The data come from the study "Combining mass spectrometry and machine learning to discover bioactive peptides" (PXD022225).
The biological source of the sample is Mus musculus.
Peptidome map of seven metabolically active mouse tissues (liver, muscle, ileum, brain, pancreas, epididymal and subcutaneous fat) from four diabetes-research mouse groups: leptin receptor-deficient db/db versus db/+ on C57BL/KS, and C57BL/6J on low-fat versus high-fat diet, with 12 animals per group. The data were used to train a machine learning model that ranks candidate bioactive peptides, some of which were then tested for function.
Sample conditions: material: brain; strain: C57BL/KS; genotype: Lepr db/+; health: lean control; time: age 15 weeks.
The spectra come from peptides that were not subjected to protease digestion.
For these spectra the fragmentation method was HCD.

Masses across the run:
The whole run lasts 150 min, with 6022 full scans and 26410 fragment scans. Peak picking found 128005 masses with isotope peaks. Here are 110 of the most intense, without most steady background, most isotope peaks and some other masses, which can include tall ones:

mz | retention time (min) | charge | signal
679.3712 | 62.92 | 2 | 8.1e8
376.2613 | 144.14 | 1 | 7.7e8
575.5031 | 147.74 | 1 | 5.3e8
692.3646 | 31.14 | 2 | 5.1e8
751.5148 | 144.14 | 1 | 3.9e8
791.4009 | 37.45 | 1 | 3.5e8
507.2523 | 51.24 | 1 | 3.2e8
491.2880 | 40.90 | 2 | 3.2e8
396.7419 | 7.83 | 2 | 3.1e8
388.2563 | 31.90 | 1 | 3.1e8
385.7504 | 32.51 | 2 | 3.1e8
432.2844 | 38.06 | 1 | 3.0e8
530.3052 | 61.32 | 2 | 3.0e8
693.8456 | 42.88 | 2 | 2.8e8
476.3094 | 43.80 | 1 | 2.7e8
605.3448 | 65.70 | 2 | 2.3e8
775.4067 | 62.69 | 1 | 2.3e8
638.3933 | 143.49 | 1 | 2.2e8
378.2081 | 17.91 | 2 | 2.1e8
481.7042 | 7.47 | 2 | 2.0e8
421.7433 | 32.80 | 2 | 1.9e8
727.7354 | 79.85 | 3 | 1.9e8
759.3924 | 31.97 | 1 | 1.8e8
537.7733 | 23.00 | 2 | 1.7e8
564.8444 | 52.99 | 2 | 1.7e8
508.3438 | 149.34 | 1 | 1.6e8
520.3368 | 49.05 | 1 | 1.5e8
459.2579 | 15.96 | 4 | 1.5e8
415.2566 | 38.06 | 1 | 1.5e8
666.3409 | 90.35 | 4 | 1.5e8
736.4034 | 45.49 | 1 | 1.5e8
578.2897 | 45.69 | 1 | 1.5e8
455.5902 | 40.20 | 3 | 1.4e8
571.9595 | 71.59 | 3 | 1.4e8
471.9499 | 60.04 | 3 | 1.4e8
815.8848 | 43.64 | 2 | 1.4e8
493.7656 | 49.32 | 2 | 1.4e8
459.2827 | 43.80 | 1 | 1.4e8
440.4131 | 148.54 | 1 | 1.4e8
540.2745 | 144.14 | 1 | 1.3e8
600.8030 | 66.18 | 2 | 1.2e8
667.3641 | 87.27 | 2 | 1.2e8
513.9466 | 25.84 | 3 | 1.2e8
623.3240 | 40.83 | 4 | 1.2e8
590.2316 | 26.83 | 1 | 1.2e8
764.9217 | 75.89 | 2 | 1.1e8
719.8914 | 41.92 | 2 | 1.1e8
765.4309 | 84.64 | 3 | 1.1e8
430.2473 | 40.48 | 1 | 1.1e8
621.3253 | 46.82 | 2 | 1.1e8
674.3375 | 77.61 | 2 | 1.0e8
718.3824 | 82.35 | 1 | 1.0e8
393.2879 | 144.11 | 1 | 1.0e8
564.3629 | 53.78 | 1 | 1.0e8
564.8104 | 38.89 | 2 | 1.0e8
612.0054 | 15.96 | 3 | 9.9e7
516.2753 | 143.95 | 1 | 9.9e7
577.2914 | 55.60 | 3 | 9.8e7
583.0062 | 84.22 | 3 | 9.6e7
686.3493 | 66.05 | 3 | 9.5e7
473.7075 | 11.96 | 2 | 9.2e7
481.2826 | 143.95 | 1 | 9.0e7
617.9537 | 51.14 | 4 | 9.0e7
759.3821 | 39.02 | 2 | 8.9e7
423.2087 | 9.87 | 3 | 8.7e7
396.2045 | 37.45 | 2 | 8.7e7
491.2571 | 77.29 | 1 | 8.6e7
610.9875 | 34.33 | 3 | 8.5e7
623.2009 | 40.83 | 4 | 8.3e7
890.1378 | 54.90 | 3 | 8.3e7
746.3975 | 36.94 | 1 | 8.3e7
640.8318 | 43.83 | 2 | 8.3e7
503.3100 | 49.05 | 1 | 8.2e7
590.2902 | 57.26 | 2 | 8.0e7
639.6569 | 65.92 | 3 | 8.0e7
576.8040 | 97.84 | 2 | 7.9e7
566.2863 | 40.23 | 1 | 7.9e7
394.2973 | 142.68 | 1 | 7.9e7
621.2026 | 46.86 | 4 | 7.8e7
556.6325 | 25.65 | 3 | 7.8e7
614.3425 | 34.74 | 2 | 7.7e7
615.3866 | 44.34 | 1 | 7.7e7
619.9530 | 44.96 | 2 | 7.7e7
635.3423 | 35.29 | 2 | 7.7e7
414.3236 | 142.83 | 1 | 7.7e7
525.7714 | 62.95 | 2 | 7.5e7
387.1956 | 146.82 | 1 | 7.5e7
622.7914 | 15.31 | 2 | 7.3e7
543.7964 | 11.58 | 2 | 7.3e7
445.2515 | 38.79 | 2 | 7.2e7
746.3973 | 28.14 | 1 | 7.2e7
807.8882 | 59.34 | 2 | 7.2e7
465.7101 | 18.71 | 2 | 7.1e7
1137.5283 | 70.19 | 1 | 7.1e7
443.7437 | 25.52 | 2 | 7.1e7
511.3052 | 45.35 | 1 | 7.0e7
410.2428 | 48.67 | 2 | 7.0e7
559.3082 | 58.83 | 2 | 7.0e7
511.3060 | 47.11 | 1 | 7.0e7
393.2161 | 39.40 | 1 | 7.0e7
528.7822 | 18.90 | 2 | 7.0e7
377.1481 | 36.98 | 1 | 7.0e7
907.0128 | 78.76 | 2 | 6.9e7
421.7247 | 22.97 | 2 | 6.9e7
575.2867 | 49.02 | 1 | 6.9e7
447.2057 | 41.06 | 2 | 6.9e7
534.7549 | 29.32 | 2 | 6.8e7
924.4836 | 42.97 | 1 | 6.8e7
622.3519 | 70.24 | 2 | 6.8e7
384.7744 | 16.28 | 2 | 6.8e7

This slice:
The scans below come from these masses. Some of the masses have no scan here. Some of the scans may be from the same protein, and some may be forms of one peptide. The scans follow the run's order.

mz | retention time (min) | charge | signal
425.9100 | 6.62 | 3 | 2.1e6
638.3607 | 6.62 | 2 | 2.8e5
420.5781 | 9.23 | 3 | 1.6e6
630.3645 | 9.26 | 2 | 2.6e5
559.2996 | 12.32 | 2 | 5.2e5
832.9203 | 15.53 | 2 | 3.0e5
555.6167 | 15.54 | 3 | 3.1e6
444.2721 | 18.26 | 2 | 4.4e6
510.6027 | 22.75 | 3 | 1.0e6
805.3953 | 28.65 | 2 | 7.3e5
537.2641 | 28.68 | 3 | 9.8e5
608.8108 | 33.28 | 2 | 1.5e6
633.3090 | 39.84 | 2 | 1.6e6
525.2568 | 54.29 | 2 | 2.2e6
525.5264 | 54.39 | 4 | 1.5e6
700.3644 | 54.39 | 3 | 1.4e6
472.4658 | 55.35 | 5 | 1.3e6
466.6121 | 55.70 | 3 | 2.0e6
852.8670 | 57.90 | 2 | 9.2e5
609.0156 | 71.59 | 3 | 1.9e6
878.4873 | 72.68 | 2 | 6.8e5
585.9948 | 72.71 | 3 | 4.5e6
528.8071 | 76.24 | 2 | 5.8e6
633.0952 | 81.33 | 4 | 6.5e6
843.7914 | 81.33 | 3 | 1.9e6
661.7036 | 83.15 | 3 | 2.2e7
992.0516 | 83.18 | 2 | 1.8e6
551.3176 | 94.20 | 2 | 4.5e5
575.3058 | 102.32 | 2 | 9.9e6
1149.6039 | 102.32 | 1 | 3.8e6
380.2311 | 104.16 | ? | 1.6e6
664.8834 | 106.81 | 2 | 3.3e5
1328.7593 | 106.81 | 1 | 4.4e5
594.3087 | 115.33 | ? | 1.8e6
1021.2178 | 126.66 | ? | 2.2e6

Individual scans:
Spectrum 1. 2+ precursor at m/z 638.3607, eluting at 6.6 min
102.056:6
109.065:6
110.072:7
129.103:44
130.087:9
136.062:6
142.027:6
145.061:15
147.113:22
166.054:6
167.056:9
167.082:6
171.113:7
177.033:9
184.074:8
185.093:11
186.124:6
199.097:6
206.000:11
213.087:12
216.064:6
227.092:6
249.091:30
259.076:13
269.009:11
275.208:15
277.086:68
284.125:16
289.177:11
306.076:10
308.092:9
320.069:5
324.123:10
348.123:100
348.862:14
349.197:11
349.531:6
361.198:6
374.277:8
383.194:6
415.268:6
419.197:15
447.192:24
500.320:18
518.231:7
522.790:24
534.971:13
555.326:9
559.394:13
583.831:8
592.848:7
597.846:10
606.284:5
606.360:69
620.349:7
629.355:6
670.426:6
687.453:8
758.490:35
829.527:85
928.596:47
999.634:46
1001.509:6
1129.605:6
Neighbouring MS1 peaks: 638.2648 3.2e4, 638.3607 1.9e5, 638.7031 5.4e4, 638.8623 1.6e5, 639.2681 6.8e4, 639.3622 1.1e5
Peak labels:
imm E	102.056
y1-H2O	129.103
y1-NH3	130.087
y1	147.113
internal-AV	171.113
internal-GK	186.124
b2-CH4SO	213.087
a2	249.091
b2-H2O	259.076
y2	275.208
b2	277.086
b3-CH4SO	284.125
b3	348.123
y3	374.277
b4-CH4SO	383.194
y8++	415.268
a4	419.197
b4	447.192
y10++	500.320
b5	518.231
y5	559.394
precursor-CH4SO++	606.360
precursor-H2O++	629.355
y6-NH3	670.426
y6	687.453
y7	758.490
y8	829.527
y9	928.596
y10	999.634
b10	1001.509
b11	1129.605
Candidates, best first:
1) M(+15.99)EAVAAQGKVKK | almost certain, 99%
From: Phosphoglycerate mutase 1 (Pgam1, Q9DBJ1)

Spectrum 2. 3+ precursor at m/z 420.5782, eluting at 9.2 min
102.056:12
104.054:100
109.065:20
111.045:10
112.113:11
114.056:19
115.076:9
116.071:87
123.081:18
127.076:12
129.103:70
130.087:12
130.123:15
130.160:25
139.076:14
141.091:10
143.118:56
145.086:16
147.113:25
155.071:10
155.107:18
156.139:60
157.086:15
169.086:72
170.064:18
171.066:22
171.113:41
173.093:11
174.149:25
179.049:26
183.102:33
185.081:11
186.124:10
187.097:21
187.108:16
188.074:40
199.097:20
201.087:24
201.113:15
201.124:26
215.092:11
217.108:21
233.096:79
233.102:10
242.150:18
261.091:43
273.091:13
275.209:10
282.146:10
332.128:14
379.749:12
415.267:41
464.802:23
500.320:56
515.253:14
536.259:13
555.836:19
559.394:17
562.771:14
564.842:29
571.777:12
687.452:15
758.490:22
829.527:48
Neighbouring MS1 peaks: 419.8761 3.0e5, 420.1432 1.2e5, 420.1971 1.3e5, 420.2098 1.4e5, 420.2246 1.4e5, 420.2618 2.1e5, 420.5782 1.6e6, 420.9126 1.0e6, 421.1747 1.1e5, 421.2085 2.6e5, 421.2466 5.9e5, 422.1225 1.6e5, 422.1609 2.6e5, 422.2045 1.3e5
Against scan 1, the neutral mass is about 15.99 Da lighter. The peaks in common include scan 1's y1, y2, y5, y6, y7, y8, y8++ and y10++. Shifted by that mass: scan 1's b2 to 261.091, b3 to 332.128.
Peak labels:
imm E	102.056
imm M	104.054
y1-H2O	129.103
y1-NH3	130.087
y1	147.113
a2	233.096
internal-AVA	242.150
b2	261.091
y2	275.209
b3	332.128
y7++	379.749
y8++	415.267
y9++	464.802
y10++	500.320
y11-H2O++	555.836
y5	559.394
y11++	564.842
y6	687.452
y7	758.490
y8	829.527
Candidates, best first:
1) MEAVAAQGKVKK | almost certain, 99%
From: Phosphoglycerate mutase 1 (Pgam1, Q9DBJ1)

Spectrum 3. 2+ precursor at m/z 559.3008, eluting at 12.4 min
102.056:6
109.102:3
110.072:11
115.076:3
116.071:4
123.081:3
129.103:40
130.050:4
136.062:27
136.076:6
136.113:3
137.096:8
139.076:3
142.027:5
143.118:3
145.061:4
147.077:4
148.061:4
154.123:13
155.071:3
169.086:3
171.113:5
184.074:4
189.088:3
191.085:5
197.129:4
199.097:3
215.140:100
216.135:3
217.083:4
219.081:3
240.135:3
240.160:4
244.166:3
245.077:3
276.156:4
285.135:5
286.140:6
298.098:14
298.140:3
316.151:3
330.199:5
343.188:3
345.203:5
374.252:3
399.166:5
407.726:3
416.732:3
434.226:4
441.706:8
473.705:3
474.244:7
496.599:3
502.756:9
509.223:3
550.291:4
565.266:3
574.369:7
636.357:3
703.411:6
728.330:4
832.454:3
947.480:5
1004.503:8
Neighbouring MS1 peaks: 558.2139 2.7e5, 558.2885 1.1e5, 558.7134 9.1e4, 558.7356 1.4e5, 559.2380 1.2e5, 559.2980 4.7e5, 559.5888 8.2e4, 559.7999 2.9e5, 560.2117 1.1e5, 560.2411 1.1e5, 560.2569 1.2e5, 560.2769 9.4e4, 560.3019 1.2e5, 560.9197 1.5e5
Peak labels:
imm E	102.056
a2	143.118
b2	171.113
b3	286.140
y3	374.252
y7-H2O++	407.726
y7++	416.732
y8++	474.244
y9++	502.756
precursor-H2O++	550.291
y5	574.369
y6	703.411
y7	832.454
y8	947.480
y9	1004.503
Candidates, best first:
1) LGDEETVRKA | almost certain, 99%
From: Phosphoglycerate mutase 1 (Pgam1, Q9DBJ1) (or a close relative)

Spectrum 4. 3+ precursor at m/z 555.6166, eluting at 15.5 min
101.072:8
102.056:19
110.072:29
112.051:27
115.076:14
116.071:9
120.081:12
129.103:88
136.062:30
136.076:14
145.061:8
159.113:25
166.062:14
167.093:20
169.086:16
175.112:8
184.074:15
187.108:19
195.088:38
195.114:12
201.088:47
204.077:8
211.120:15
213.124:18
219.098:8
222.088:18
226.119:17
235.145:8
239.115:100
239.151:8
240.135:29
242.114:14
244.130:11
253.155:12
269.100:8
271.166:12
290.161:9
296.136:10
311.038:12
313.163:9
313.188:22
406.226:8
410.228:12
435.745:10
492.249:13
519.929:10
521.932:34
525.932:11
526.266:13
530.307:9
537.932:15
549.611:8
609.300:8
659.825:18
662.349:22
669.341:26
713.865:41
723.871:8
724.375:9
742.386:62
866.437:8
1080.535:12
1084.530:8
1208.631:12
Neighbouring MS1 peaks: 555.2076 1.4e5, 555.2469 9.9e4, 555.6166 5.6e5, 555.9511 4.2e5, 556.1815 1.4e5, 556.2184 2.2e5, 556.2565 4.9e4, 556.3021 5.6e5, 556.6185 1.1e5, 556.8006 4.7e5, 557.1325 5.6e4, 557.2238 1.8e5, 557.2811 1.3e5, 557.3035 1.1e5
Peak labels:
imm E	102.056
imm H	110.072
imm Y	136.076
y2-H2O	201.088
a2	211.120
y2	219.098
internal-GSV-H2O	226.119
b2	239.115
internal-GSV	244.130
b3	296.136
y14+++	521.932
precursor-H2O+++	549.611
b12++	659.825
y13++	713.865
b13++	723.871
b13++ isotope	724.375
y9	1084.530
Candidates, best first:
1) THGSVVSTRTYEKEA | highly likely, 90%
From: Fatty acid-binding protein, heart (Fabp3, P11404)

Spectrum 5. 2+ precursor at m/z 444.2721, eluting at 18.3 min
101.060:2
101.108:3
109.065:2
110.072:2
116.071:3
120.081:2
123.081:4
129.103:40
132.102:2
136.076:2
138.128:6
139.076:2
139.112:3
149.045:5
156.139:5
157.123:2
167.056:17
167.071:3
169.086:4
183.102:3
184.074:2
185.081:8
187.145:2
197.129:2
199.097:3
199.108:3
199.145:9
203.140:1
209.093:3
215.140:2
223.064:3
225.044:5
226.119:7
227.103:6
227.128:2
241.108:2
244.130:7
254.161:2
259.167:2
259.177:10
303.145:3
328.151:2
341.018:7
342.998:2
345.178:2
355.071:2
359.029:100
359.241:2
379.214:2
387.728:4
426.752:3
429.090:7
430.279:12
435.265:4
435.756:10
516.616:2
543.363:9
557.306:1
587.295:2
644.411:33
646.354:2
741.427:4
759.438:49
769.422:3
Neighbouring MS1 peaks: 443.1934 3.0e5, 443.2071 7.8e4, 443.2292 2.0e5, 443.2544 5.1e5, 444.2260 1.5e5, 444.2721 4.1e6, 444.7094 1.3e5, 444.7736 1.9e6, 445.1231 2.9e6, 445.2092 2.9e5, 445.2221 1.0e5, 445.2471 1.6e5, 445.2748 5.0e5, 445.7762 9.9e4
Peak labels:
a1	101.108
y1	132.102
y2	203.140
b2-H2O	226.119
b2-NH3	227.103
b2	244.130
b3-NH3	328.151
b3	345.178
y3	359.241
y4	430.279
precursor-H2O++	435.265
precursor-NH3++	435.756
y5	543.363
y6	644.411
y7-H2O	741.427
y7	759.438
Candidates, best first:
1) KDTIARAL | almost certain, 99%
From: Phosphoglycerate mutase 1 (Pgam1, Q9DBJ1) (or a close relative)

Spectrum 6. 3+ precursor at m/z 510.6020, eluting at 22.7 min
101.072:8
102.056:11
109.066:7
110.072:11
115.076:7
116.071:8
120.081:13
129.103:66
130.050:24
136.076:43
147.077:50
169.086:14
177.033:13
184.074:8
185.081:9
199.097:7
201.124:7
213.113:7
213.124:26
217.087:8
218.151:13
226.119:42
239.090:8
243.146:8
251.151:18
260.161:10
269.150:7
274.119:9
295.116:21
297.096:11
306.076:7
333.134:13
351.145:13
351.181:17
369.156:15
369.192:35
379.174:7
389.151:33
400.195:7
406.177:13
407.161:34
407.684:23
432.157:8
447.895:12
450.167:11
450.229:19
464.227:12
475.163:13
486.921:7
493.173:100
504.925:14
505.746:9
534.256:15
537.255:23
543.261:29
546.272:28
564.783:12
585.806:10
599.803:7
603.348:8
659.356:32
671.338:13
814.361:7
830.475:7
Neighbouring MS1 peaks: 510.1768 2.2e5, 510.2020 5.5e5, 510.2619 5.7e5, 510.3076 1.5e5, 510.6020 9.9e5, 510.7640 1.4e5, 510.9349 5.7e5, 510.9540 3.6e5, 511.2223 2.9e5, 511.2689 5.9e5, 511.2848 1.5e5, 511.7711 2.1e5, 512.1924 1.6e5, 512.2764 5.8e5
Peak labels:
imm E	102.056
imm H	110.072
imm Y	136.076
y2-NH3	201.124
y2	218.151
b6++	379.174
b3	400.195
b7++	407.684
b8++	464.227
precursor-NH3+++	504.925
b9-H2O++	505.746
b10-H2O++	534.256
b4	537.255
b10++	543.261
b11++	599.803
y6	603.348
b7	814.361
y9	830.475
Candidates, best first:
1) NERHYGGLTGLNKA | almost certain, 99%
From: Phosphoglycerate mutase 1 (Pgam1, Q9DBJ1) (or a close relative)

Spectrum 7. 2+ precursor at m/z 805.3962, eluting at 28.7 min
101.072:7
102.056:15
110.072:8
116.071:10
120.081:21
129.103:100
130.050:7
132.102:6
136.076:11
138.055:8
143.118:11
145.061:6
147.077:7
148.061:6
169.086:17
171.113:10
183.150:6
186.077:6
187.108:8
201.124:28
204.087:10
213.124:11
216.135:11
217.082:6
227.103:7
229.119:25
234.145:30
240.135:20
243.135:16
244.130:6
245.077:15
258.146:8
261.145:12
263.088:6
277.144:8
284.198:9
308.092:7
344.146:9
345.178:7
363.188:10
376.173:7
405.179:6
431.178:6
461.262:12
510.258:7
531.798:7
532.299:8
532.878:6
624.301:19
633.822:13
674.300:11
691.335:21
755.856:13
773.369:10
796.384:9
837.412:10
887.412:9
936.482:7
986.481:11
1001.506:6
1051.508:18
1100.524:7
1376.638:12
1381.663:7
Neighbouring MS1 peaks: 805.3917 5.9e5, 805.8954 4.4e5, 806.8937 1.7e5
Peak labels:
imm E	102.056
imm F	120.081
a2	201.124
y2-H2O	216.135
internal-ED-CO	217.082
b2	229.119
y2	234.145
internal-EK-H2O	240.135
internal-KD	244.130
internal-ED	245.077
internal-EK	258.146
b3	344.146
y3-H2O	345.178
y3	363.188
b4	431.178
y4	510.258
y5	624.301
y11++	633.822
b6	674.300
y12++	691.335
y13++	755.856
b7	773.369
precursor-H2O++	796.384
y7	837.412
b8	887.412
y8	936.482
b9	986.481
y9	1051.508
b10	1100.524
b12	1376.638
y12	1381.663
Candidates, best first:
1) VEDSKDVNVNFEKS | almost certain, 99%
From: Prostaglandin E synthase 3 (Ptges3, Q9R0Q7)

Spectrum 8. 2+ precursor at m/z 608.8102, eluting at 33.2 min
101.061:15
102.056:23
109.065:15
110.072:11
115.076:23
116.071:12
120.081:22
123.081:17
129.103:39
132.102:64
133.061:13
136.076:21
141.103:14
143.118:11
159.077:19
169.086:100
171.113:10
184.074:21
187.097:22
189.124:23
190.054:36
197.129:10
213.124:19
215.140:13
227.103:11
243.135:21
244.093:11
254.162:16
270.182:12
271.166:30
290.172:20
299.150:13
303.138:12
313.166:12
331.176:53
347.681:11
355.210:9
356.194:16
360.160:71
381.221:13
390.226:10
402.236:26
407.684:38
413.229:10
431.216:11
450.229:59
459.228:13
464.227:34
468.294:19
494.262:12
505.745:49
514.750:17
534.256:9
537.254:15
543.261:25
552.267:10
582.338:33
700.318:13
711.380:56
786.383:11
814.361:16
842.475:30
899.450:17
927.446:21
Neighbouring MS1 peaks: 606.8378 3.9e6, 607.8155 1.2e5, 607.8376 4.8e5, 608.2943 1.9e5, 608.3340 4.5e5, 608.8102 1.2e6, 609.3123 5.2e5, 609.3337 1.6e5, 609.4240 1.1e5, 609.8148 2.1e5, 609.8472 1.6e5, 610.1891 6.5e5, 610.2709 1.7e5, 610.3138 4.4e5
Relative to scan 6, this peptide measures about 313.18 Da lighter. Recurring here: that scan's b4, b7, b7++, b8++ and b10++. Moved by the same mass: that scan's y6 to 290.172 (y3 here).
Peak labels:
imm E	102.056
imm H	110.072
y1	132.102
imm Y	136.076
y2-H2O	171.113
y2	189.124
b2	244.093
y3	290.172
b7++	407.684
b8++	464.227
b9-H2O++	505.745
b9++	514.750
b10-H2O++	534.256
b4	537.254
b10++	543.261
b5	700.318
b7	814.361
a8	899.450
b8	927.446
Candidates, best first:
1) NERHYGGLTGL | almost certain, 99%
From: Phosphoglycerate mutase 1 (Pgam1, Q9DBJ1) (or a close relative)

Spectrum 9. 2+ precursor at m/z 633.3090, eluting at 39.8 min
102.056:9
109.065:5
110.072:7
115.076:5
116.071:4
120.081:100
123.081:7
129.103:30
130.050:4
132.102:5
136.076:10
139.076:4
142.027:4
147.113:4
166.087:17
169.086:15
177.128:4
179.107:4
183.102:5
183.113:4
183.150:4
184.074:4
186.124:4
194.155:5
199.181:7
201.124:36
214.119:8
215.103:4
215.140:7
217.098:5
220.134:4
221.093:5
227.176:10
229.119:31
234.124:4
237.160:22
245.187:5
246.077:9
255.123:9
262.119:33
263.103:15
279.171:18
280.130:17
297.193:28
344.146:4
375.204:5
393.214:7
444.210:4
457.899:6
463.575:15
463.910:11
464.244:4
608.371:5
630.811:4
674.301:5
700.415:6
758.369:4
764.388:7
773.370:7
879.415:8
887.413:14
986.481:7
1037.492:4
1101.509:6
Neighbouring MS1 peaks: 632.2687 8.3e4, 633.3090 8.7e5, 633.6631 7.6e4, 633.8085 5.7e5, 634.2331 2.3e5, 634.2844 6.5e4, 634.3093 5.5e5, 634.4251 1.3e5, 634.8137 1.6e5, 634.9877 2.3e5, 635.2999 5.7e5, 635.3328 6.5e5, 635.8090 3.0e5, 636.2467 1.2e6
Relative to scan 7, the neutral mass is about 344.17 Da lighter. The peaks in common include scan 7's b2, b3, b6, b7, b8 and b9. Shifted by that mass: that scan's y4 to 166.087 (y1 here), y5 to 280.130 (y2 here), y12 to 1037.492 (y9 here).
Peak labels:
imm E	102.056
imm F	120.081
y1	166.087
a2	201.124
b2	229.119
y2-H2O	262.119
y2-NH3	263.103
y2	280.130
b3	344.146
b8++	444.210
b6	674.301
b7	773.370
b8	887.413
b9	986.481
y9	1037.492
Candidates, best first:
1) VEDSKDVNVNF | almost certain, 99%
From: Prostaglandin E synthase 3 (Ptges3, Q9R0Q7)

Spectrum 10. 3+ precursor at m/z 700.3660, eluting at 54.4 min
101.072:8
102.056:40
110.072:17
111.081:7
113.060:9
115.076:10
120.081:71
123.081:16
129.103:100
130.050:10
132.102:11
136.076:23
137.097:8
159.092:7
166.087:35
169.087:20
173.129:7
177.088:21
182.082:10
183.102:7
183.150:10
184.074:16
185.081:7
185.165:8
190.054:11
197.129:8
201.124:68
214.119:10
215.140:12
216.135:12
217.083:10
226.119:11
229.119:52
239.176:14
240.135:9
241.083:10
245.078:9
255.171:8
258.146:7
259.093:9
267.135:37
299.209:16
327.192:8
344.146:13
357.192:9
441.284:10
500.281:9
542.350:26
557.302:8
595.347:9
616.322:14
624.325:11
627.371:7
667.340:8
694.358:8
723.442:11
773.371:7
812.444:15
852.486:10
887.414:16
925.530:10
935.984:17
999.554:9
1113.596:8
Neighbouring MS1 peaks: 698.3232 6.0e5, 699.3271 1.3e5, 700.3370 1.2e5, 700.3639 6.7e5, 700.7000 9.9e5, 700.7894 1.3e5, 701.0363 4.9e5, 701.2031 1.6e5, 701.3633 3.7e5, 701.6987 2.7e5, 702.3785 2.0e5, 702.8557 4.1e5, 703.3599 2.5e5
Compared with scan 7, this peptide measures about 489.30 Da heavier. The peaks in common include scan 7's b2, b3, b7 and b8. Moved by the same mass, divided by the ion's charge: scan 7's y2 to 723.442 (y6 here), y3 to 852.486 (y7 here), y4 to 999.554 (y8 here), y5 to 1113.596 (y9 here), y12++ to 935.984 (y16++ here).
Peak labels:
imm E	102.056
imm F	120.081
y1	166.087
a2	201.124
b2	229.119
y2	267.135
b3	344.146
y8++	500.281
y9++	557.302
y5	595.347
y16+++	624.325
y17+++	667.340
precursor-H2O+++	694.358
y6	723.442
b7	773.371
y7	852.486
b8	887.414
y16++	935.984
y8	999.554
y9	1113.596
Candidates, best first:
1) VEDSKDVNVNFEKSKLTF | almost certain, 99%
From: Prostaglandin E synthase 3 (Ptges3, Q9R0Q7)

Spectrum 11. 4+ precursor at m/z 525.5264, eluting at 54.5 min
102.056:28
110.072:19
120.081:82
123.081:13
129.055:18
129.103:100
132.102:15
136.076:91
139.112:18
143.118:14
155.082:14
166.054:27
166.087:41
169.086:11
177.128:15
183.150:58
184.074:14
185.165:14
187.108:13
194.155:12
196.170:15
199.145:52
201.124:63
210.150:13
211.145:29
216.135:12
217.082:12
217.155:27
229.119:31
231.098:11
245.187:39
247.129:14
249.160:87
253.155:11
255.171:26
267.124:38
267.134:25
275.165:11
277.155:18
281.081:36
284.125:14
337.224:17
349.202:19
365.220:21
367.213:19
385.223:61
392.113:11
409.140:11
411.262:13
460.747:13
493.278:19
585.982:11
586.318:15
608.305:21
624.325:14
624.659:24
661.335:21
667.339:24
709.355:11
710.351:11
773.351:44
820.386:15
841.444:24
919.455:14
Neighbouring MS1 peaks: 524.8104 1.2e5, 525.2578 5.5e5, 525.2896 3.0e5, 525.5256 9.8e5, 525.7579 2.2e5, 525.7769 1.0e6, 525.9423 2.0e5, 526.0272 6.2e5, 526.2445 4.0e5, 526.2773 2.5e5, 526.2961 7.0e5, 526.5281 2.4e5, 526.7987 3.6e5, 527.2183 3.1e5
Same neutral mass as scan 10, at another charge and at about the same time. Recurring here: that scan's b2, y1, y2, y16+++ and y17+++.
Peak labels:
imm E	102.056
imm F	120.081
y1	166.087
a2	201.124
b2	229.119
y2	267.134
y15+++	585.982
y15+++ isotope	586.318
y16+++	624.325
y16+++ isotope	624.659
y17+++	667.339
Candidates, best first:
1) VEDSKDVNVNFEKSKLTF | highly likely, 90%
From: Prostaglandin E synthase 3 (Ptges3, Q9R0Q7)

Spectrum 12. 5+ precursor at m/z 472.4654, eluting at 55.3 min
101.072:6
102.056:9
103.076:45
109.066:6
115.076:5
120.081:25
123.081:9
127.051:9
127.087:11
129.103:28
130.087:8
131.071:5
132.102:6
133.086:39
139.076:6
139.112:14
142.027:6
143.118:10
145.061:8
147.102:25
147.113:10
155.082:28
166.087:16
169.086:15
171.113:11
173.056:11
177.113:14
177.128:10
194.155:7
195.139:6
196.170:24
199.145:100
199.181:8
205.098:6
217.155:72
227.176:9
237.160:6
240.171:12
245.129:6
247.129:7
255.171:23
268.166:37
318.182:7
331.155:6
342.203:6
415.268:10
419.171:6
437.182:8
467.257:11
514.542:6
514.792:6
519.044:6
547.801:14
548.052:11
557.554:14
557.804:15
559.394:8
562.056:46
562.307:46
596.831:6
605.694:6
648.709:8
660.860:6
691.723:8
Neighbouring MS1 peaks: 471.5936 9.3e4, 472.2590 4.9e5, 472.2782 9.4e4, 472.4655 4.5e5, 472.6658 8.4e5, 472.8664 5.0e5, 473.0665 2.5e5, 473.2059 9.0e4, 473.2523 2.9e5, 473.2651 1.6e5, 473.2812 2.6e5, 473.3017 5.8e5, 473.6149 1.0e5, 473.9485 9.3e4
Relative to scan 2, this peptide measures about 1098.58 Da heavier. The peaks in common include scan 2's y1, y5 and y8++.
Peak labels:
imm Q	101.072
imm E	102.056
y1-H2O	129.103
y1-NH3	130.087
a2	143.118
y1	147.113
b2	171.113
y8++	415.268
y5	559.394
y17+++	605.694
y18+++	648.709
y19+++	691.723
Candidates, best first:
1) LGDEETVRKAMEAVAAQGKVKK | highly likely, 90%
From: Phosphoglycerate mutase 1 (Pgam1, Q9DBJ1)

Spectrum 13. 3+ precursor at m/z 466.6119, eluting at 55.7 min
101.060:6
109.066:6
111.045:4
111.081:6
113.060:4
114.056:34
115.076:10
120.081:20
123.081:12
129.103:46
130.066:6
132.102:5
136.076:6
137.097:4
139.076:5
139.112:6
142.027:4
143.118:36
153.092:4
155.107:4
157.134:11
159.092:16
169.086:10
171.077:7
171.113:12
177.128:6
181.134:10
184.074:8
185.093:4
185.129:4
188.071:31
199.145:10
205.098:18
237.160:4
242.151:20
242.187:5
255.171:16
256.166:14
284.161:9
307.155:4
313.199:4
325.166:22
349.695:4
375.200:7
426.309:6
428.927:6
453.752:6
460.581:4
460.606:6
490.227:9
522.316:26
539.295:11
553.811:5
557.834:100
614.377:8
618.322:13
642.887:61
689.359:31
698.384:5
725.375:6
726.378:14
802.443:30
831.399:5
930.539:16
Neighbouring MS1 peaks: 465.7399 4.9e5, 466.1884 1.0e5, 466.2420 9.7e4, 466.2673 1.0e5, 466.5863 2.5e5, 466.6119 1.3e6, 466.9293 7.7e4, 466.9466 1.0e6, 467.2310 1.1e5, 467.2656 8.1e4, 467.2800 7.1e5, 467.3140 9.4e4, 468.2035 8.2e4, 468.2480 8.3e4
Peak labels:
b1	114.056
internal-GI-CO	143.118
internal-IA-CO	157.134
b2	171.077
internal-GI	171.113
internal-IA	185.129
internal-GIA	242.151
internal-IK	242.187
a3	256.166
b3	284.161
y3	375.200
internal-IAIK	426.309
y12+++	428.927
precursor-H2O+++	460.606
y4	490.227
y9++	522.316
y10++	557.834
y11++	614.377
y5	618.322
y12++	642.887
y6	689.359
y7	802.443
y8	930.539
Candidates, best first:
1) (+42.01)-AGIAIKLAKDREA | almost certain, 99%
From: Calpain-2 catalytic subunit (Capn2, O08529)

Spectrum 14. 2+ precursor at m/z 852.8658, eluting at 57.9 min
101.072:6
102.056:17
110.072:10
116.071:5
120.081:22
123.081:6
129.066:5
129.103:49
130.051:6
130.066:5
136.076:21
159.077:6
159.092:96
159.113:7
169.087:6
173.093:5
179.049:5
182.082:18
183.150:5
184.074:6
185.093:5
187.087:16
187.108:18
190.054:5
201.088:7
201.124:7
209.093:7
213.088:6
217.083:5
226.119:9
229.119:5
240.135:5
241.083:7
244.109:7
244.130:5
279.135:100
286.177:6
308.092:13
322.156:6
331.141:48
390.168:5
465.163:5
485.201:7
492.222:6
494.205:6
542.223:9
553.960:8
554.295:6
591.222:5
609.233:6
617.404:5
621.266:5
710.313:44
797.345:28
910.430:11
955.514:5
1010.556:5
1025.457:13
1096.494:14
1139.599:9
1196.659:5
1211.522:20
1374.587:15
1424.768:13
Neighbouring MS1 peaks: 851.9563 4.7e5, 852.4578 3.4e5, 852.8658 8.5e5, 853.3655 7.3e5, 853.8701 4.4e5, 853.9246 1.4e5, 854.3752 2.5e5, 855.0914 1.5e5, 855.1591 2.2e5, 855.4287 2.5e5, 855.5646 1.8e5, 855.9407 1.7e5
Peak labels:
internal-AG-CO	101.072
imm E	102.056
imm H	110.072
internal-AG	129.066
imm Y	136.076
imm W	159.092
internal-SP	185.093
y2-H2O	201.088
internal-LS	201.124
internal-PAG	226.119
internal-DL	229.119
internal-GW	244.109
b3	331.141
y8-H2O++	390.168
internal-YDAD	465.163
y4	485.201
internal-PAGHE	492.222
b4	494.205
y5	542.223
b5-H2O	591.222
b5	609.233
internal-PAGHEE	621.266
y7	710.313
y8	797.345
y9	910.430
y10	1025.457
y11	1096.494
y12	1211.522
y13	1374.587
Candidates, best first:
1) SGWYDADLSPAGHEEA | almost certain, 99%
From: Phosphoglycerate mutase 1 (Pgam1, Q9DBJ1)

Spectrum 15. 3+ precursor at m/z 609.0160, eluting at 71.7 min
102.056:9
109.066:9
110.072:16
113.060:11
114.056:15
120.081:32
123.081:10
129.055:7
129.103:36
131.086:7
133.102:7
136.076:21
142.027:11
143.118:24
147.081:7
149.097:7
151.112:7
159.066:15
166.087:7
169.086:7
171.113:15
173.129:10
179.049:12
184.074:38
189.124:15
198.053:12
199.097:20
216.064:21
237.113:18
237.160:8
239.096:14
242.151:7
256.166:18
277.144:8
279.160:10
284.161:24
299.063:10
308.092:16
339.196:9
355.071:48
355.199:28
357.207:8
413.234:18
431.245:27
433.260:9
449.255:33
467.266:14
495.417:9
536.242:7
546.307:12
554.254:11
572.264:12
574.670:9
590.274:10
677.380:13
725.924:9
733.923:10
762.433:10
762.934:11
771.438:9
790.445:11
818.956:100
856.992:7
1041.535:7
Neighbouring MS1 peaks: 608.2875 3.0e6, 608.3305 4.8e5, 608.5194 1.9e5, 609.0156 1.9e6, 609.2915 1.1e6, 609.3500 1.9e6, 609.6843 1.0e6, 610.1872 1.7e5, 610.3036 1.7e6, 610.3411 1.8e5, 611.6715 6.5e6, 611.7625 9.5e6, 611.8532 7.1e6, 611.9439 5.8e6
Relative to scan 13, this peptide measures about 427.21 Da heavier. Recurring here: scan 13's b1 and b3. Moved by the same mass, divided by the ion's charge: scan 13's y10++ to 771.438 (y15++ here).
Peak labels:
imm E	102.056
b1	114.056
y2-H2O	171.113
y2	189.124
internal-GIA	242.151
a3	256.166
b3	284.161
b4	355.199
b14++	725.924
y15-H2O++	762.433
y15-H2O++ isotope	762.934
y15++	771.438
b15++	790.445
b16++	818.956
Candidates, best first:
1) (+42.01)-AGIAIKLAKDREAAEGLG | highly likely, 90%
From: Calpain-2 catalytic subunit (Capn2, O08529)

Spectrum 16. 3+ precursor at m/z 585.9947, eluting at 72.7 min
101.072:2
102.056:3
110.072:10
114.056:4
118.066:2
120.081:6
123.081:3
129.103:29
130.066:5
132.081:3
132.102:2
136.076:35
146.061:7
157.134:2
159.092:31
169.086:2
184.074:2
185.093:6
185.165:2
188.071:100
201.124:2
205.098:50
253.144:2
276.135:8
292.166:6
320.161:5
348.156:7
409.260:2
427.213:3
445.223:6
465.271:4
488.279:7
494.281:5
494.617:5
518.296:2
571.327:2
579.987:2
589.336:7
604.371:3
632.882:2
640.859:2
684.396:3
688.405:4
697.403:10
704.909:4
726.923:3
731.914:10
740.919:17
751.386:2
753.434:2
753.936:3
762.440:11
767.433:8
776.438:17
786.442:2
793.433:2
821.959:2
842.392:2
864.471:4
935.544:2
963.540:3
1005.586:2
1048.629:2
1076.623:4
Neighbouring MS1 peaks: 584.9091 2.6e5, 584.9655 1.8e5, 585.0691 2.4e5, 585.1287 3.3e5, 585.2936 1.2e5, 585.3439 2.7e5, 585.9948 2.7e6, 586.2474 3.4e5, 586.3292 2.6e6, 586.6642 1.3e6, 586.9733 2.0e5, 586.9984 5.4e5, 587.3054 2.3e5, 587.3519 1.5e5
Peak labels:
imm E	102.056
imm H	110.072
b1	114.056
imm Y	136.076
imm W	159.092
b2	185.093
y1	205.098
y2	276.135
internal-YK	292.166
a3	320.161
b3	348.156
b5-H2O	571.327
precursor-H2O+++	579.987
b5	589.336
b10++	604.371
b11++	632.882
y11++	640.859
b6	688.405
b12++	697.403
y12++	704.909
b13-H2O++	731.914
b13++	740.919
b14-H2O++	767.433
b14++	776.438
y13++	786.442
y14++	821.959
y7	842.392
Candidates, best first:
1) (+42.01)-AAYKLVLIRHGESAW | almost certain, 99%
From: Phosphoglycerate mutase 1 (Pgam1, Q9DBJ1)

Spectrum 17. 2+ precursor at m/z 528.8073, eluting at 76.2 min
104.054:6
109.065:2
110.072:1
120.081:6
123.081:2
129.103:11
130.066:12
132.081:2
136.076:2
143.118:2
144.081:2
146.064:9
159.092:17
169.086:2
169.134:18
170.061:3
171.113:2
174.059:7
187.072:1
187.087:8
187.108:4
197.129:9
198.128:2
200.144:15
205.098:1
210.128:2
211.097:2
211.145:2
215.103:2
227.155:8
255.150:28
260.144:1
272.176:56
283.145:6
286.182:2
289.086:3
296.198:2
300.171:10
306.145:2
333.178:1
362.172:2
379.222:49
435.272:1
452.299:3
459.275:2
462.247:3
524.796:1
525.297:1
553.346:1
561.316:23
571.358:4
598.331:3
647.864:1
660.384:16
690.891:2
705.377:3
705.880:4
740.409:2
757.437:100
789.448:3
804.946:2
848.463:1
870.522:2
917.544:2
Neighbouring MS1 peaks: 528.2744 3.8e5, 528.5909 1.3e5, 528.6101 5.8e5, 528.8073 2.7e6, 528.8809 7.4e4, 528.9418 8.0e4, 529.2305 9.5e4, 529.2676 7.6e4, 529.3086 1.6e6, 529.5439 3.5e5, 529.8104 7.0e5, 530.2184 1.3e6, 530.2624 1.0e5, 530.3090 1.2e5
Peak labels:
imm W	159.092
internal-PV-CO	169.134
y1-H2O	187.087
internal-PV	197.129
y1	205.098
internal-LP	211.145
a2	272.176
internal-PVV	296.198
b2	300.171
y2	306.145
y6++	379.222
internal-PVVR	452.299
y3	462.247
internal-PVVRT	553.346
y4	561.316
y5	660.384
y6-NH3	740.409
y6	757.437
y7	870.522
Candidates, best first:
1) WLPVVRTW | almost certain, 99%
From: Phosphoglycerate mutase 1 (Pgam1, Q9DBJ1)

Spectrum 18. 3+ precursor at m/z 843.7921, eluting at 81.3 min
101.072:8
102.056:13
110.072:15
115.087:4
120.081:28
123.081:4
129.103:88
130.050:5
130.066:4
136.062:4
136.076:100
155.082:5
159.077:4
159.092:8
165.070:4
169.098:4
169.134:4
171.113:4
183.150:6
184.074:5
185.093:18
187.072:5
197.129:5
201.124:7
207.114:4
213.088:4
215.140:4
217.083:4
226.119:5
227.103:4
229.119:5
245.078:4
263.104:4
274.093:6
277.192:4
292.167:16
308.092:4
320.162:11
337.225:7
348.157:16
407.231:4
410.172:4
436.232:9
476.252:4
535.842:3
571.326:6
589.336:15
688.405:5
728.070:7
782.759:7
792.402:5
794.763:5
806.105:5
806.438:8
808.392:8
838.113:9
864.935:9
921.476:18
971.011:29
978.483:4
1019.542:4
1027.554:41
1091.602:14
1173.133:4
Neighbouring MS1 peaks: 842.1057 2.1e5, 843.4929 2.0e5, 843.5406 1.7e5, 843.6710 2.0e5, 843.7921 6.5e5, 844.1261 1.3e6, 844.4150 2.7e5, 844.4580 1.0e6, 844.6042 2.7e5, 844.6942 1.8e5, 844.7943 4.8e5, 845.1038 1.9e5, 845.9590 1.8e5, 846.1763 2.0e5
Relative to scan 16, the neutral mass is about 773.39 Da heavier. The peaks in common include scan 16's b2, b3, b5 and b6. Moved by the same mass, divided by the ion's charge: that scan's y1 to 978.483 (y7 here), y11++ to 1027.554 (y17++ here), y12++ to 1091.602 (y18++ here), y13++ to 1173.133 (y19++ here).
Peak labels:
imm E	102.056
imm H	110.072
imm F	120.081
imm Y	136.076
internal-SA	159.077
imm W	159.092
b2	185.093
internal-GE	187.072
internal-ES	217.083
internal-YK	292.167
a3	320.162
b3	348.157
y3	436.232
b4	476.252
b9++	535.842
b5-H2O	571.326
b5	589.336
b6	688.405
y18+++	728.070
y6	792.402
y20+++	806.105
y20+++ isotope	806.438
y13++	808.392
precursor-NH3+++	838.113
y14++	864.935
y15++	921.476
y16++	971.011
y7	978.483
y17++	1027.554
y18++	1091.602
y19++	1173.133
Candidates, best first:
1) (+42.01)-AAYKLVLIRHGESAWNLENRF | almost certain, 99%
From: Phosphoglycerate mutase 1 (Pgam1, Q9DBJ1)

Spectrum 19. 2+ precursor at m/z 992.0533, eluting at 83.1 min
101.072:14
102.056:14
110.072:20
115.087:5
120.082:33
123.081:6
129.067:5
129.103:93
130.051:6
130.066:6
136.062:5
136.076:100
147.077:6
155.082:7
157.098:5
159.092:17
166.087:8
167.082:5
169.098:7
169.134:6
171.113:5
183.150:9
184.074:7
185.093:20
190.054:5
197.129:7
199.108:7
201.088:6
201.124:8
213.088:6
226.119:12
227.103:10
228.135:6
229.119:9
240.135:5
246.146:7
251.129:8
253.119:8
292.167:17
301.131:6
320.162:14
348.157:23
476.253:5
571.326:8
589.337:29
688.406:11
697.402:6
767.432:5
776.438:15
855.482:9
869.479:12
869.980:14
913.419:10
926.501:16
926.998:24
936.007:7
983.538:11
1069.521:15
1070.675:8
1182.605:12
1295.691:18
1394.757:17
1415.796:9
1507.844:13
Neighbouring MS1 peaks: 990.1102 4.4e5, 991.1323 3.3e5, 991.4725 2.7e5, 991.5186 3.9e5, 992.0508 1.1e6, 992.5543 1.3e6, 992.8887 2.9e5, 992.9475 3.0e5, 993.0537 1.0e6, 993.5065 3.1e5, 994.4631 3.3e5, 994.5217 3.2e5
Against scan 16, this peptide measures about 227.13 Da heavier. The peaks in common include scan 16's b2, b3, b5, b6, b12++ and b14++. Shifted by that mass: scan 16's y7 to 1069.521 (y9 here).
Peak labels:
imm E	102.056
imm H	110.072
imm Y	136.076
a2	157.098
imm W	159.092
b2-H2O	167.082
b2	185.093
y2-H2O	228.135
y2-NH3	229.119
y2	246.146
internal-YK	292.167
internal-WN	301.131
a3	320.162
b3	348.157
b4	476.253
b5-H2O	571.326
b5	589.337
b6	688.406
b12++	697.402
b14-H2O++	767.432
b14++	776.438
b15++	869.479
b15++ isotope	869.980
y8	913.419
b16++	926.501
b16++ isotope	926.998
precursor-NH3++	983.538
y9	1069.521
b9	1070.675
y10	1182.605
y11	1295.691
y12	1394.757
y13	1507.844
Candidates, best first:
1) (+42.01)-AAYKLVLIRHGESAWNL | almost certain, 99%
From: Phosphoglycerate mutase 1 (Pgam1, Q9DBJ1)

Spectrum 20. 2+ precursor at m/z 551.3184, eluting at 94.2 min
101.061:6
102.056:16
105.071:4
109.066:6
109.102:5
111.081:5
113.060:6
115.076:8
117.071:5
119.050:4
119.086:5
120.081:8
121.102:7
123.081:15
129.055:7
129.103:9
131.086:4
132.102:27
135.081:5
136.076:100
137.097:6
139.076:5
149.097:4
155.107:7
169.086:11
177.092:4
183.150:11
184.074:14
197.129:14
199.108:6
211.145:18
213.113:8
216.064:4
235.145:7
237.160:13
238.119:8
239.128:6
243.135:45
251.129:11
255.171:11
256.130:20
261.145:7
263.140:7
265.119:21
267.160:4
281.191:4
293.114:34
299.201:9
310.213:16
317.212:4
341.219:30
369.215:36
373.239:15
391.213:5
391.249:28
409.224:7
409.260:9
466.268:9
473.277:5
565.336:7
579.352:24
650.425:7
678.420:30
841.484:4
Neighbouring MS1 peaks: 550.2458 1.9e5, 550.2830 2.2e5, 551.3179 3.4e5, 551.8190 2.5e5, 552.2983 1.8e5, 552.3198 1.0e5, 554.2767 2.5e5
Peak labels:
imm E	102.056
y1	132.102
imm Y	136.076
b2	199.108
b3-H2O	238.119
y2-H2O	243.135
b3	256.130
y2	261.145
internal-PIV	310.213
a4	341.219
b4	369.215
b5	466.268
internal-PIVY	473.277
b6	579.352
a7	650.425
b7	678.420
b8	841.484
Candidates, best first:
1) PTGIPIVYEL | almost certain, 99%
From: Phosphoglycerate mutase 1 (Pgam1, Q9DBJ1) (or a close relative)

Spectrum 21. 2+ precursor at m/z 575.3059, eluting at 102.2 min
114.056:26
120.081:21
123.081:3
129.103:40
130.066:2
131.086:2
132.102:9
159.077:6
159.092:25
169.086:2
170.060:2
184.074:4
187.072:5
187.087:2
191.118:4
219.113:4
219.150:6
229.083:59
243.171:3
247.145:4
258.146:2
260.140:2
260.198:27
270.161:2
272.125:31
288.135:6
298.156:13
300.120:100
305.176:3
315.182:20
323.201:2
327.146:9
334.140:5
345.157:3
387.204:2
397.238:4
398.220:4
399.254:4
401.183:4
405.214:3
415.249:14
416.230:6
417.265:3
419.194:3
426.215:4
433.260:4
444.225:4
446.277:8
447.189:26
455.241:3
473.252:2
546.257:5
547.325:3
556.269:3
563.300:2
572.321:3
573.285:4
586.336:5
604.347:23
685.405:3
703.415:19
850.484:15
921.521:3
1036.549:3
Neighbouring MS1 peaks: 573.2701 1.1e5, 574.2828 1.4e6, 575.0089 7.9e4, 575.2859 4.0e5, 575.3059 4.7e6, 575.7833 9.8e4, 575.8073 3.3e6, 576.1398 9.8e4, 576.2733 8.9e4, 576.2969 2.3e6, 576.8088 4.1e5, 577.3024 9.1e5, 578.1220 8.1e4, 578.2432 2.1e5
Peak labels:
b1	114.056
imm F	120.081
y1	132.102
internal-GT	159.077
imm W	159.092
internal-DA	187.072
internal-AF-CO	191.118
internal-AF	219.113
internal-FV-CO	219.150
b2	229.083
y2-NH3	243.171
internal-FV	247.145
internal-VGT	258.146
internal-TW-CO	260.140
y2	260.198
a3	272.125
internal-TW	288.135
b3	300.120
internal-WK	315.182
internal-GTW-H2O	327.146
internal-DAF	334.140
internal-GTW	345.157
internal-TWK-H2O	398.220
internal-FVGT	405.214
internal-TWK	416.230
a4	419.194
internal-VGTW	444.225
y3	446.277
b4	447.189
internal-GTWK	473.252
b5	546.257
y4	547.325
y5-H2O	586.336
y5	604.347
y6-H2O	685.405
y6	703.415
y7	850.484
y8	921.521
y9	1036.549
Candidates, best first:
1) (+42.01)-ADAFVGTWKL | almost certain, 99%
From: Fatty acid-binding protein, heart (Fabp3, P11404)

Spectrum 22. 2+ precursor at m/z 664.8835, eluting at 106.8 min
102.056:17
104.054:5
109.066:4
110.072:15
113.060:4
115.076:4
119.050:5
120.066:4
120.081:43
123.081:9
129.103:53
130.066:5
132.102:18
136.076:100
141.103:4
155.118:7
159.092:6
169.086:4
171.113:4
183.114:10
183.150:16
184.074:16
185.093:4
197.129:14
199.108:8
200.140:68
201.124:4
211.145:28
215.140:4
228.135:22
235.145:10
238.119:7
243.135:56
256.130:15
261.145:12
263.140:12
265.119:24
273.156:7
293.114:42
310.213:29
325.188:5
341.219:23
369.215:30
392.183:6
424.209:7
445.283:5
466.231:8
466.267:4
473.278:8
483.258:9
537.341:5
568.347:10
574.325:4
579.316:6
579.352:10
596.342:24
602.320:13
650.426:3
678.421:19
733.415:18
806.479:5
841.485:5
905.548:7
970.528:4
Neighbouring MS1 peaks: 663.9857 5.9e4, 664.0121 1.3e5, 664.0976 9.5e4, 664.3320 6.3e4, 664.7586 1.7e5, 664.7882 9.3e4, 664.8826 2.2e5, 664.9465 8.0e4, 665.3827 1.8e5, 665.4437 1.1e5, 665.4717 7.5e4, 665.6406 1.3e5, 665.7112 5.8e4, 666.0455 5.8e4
Against scan 20, the neutral mass is about 227.13 Da heavier. Shared peaks include that scan's y1 and y2. Shifted by that mass: that scan's b3 to 483.258 (b5 here), b4 to 596.342 (b6 here), b6 to 806.479 (b8 here), b7 to 905.548 (b9 here).
Peak labels:
imm E	102.056
y1	132.102
imm Y	136.076
a2	200.140
b2	228.135
internal-PTG-H2O	238.119
y2-H2O	243.135
internal-PTG	256.130
y2	261.145
internal-PIV	310.213
b3	325.188
internal-LPTG	369.215
internal-VYE	392.183
y3	424.209
b5-NH3	466.231
internal-PTGIP	466.267
internal-PIVY	473.278
b5	483.258
a6	568.347
b6-NH3	579.316
internal-PTGIPI	579.352
b6	596.342
internal-PIVYE	602.320
y6	733.415
b8	806.479
b9	905.548
Candidates, best first:
1) NLPTGIPIVYEL | almost certain, 99%
From: Phosphoglycerate mutase 1 (Pgam1, Q9DBJ1) (or a close relative)

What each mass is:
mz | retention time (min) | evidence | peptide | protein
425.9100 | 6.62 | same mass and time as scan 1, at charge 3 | M(+15.99)EAVAAQGKVKK | Pgam1
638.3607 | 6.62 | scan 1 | M(+15.99)EAVAAQGKVKK | Pgam1
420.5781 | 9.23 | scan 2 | MEAVAAQGKVKK | Pgam1
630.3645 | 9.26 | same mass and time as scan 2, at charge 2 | MEAVAAQGKVKK | Pgam1
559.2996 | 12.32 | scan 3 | LGDEETVRKA | Pgam1 (or a close relative)
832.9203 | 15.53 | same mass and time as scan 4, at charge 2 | THGSVVSTRTYEKEA | Fabp3
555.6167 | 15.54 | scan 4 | THGSVVSTRTYEKEA | Fabp3
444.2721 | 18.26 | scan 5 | KDTIARAL | Pgam1 (or a close relative)
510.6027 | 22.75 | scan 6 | NERHYGGLTGLNKA | Pgam1 (or a close relative)
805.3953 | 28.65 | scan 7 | VEDSKDVNVNFEKS | Ptges3
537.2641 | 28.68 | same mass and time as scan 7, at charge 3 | VEDSKDVNVNFEKS | Ptges3
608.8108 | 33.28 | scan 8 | NERHYGGLTGL | Pgam1 (or a close relative)
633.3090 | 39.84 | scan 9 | VEDSKDVNVNF | Ptges3
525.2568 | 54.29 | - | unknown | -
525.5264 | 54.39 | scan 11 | VEDSKDVNVNFEKSKLTF | Ptges3
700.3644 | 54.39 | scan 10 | VEDSKDVNVNFEKSKLTF | Ptges3
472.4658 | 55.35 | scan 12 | LGDEETVRKAMEAVAAQGKVKK | Pgam1
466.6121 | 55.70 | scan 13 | (+42.01)-AGIAIKLAKDREA | Capn2
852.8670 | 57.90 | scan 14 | SGWYDADLSPAGHEEA | Pgam1
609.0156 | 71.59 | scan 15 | (+42.01)-AGIAIKLAKDREAAEGLG | Capn2
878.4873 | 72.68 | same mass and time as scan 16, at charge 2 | (+42.01)-AAYKLVLIRHGESAW | Pgam1
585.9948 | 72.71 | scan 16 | (+42.01)-AAYKLVLIRHGESAW | Pgam1
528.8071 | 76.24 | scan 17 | WLPVVRTW | Pgam1
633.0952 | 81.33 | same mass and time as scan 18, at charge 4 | (+42.01)-AAYKLVLIRHGESAWNLENRF | Pgam1
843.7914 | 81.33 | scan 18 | (+42.01)-AAYKLVLIRHGESAWNLENRF | Pgam1
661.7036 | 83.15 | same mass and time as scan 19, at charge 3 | (+42.01)-AAYKLVLIRHGESAWNL | Pgam1
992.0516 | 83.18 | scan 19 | (+42.01)-AAYKLVLIRHGESAWNL | Pgam1
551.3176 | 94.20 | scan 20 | PTGIPIVYEL | Pgam1 (or a close relative)
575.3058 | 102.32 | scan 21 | (+42.01)-ADAFVGTWKL | Fabp3
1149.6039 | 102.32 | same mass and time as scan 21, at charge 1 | (+42.01)-ADAFVGTWKL | Fabp3
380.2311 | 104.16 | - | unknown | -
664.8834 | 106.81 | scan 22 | NLPTGIPIVYEL | Pgam1 (or a close relative)
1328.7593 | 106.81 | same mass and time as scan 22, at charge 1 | NLPTGIPIVYEL | Pgam1 (or a close relative)
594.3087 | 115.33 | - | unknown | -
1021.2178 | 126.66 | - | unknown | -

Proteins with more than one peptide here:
- Scans 1, 2, 3, 5, 6, 8, 12, 14, 16, 17, 18, 19, 20 and 22: 13 peptides of Phosphoglycerate mutase 1 (Pgam1, Q9DBJ1). These scans cover residues 2-38, 78-85, 88-101, 157-164, 209-220 and 233-254 of its 254 residues. 6 of the peptides could also come from a close relative.
- Scans 4 and 21: 2 peptides of Fatty acid-binding protein, heart (Fabp3, P11404). These scans cover residues 2-11 and 119-133 of its 133 residues.
- Scans 7, 9, 10 and 11: 3 peptides of Prostaglandin E synthase 3 (Ptges3, Q9R0Q7). These scans cover residues 21-38 of its 160 residues.
- Scans 13 and 15: 2 peptides of Calpain-2 catalytic subunit (Capn2, O08529). These scans cover residues 2-19 of its 700 residues.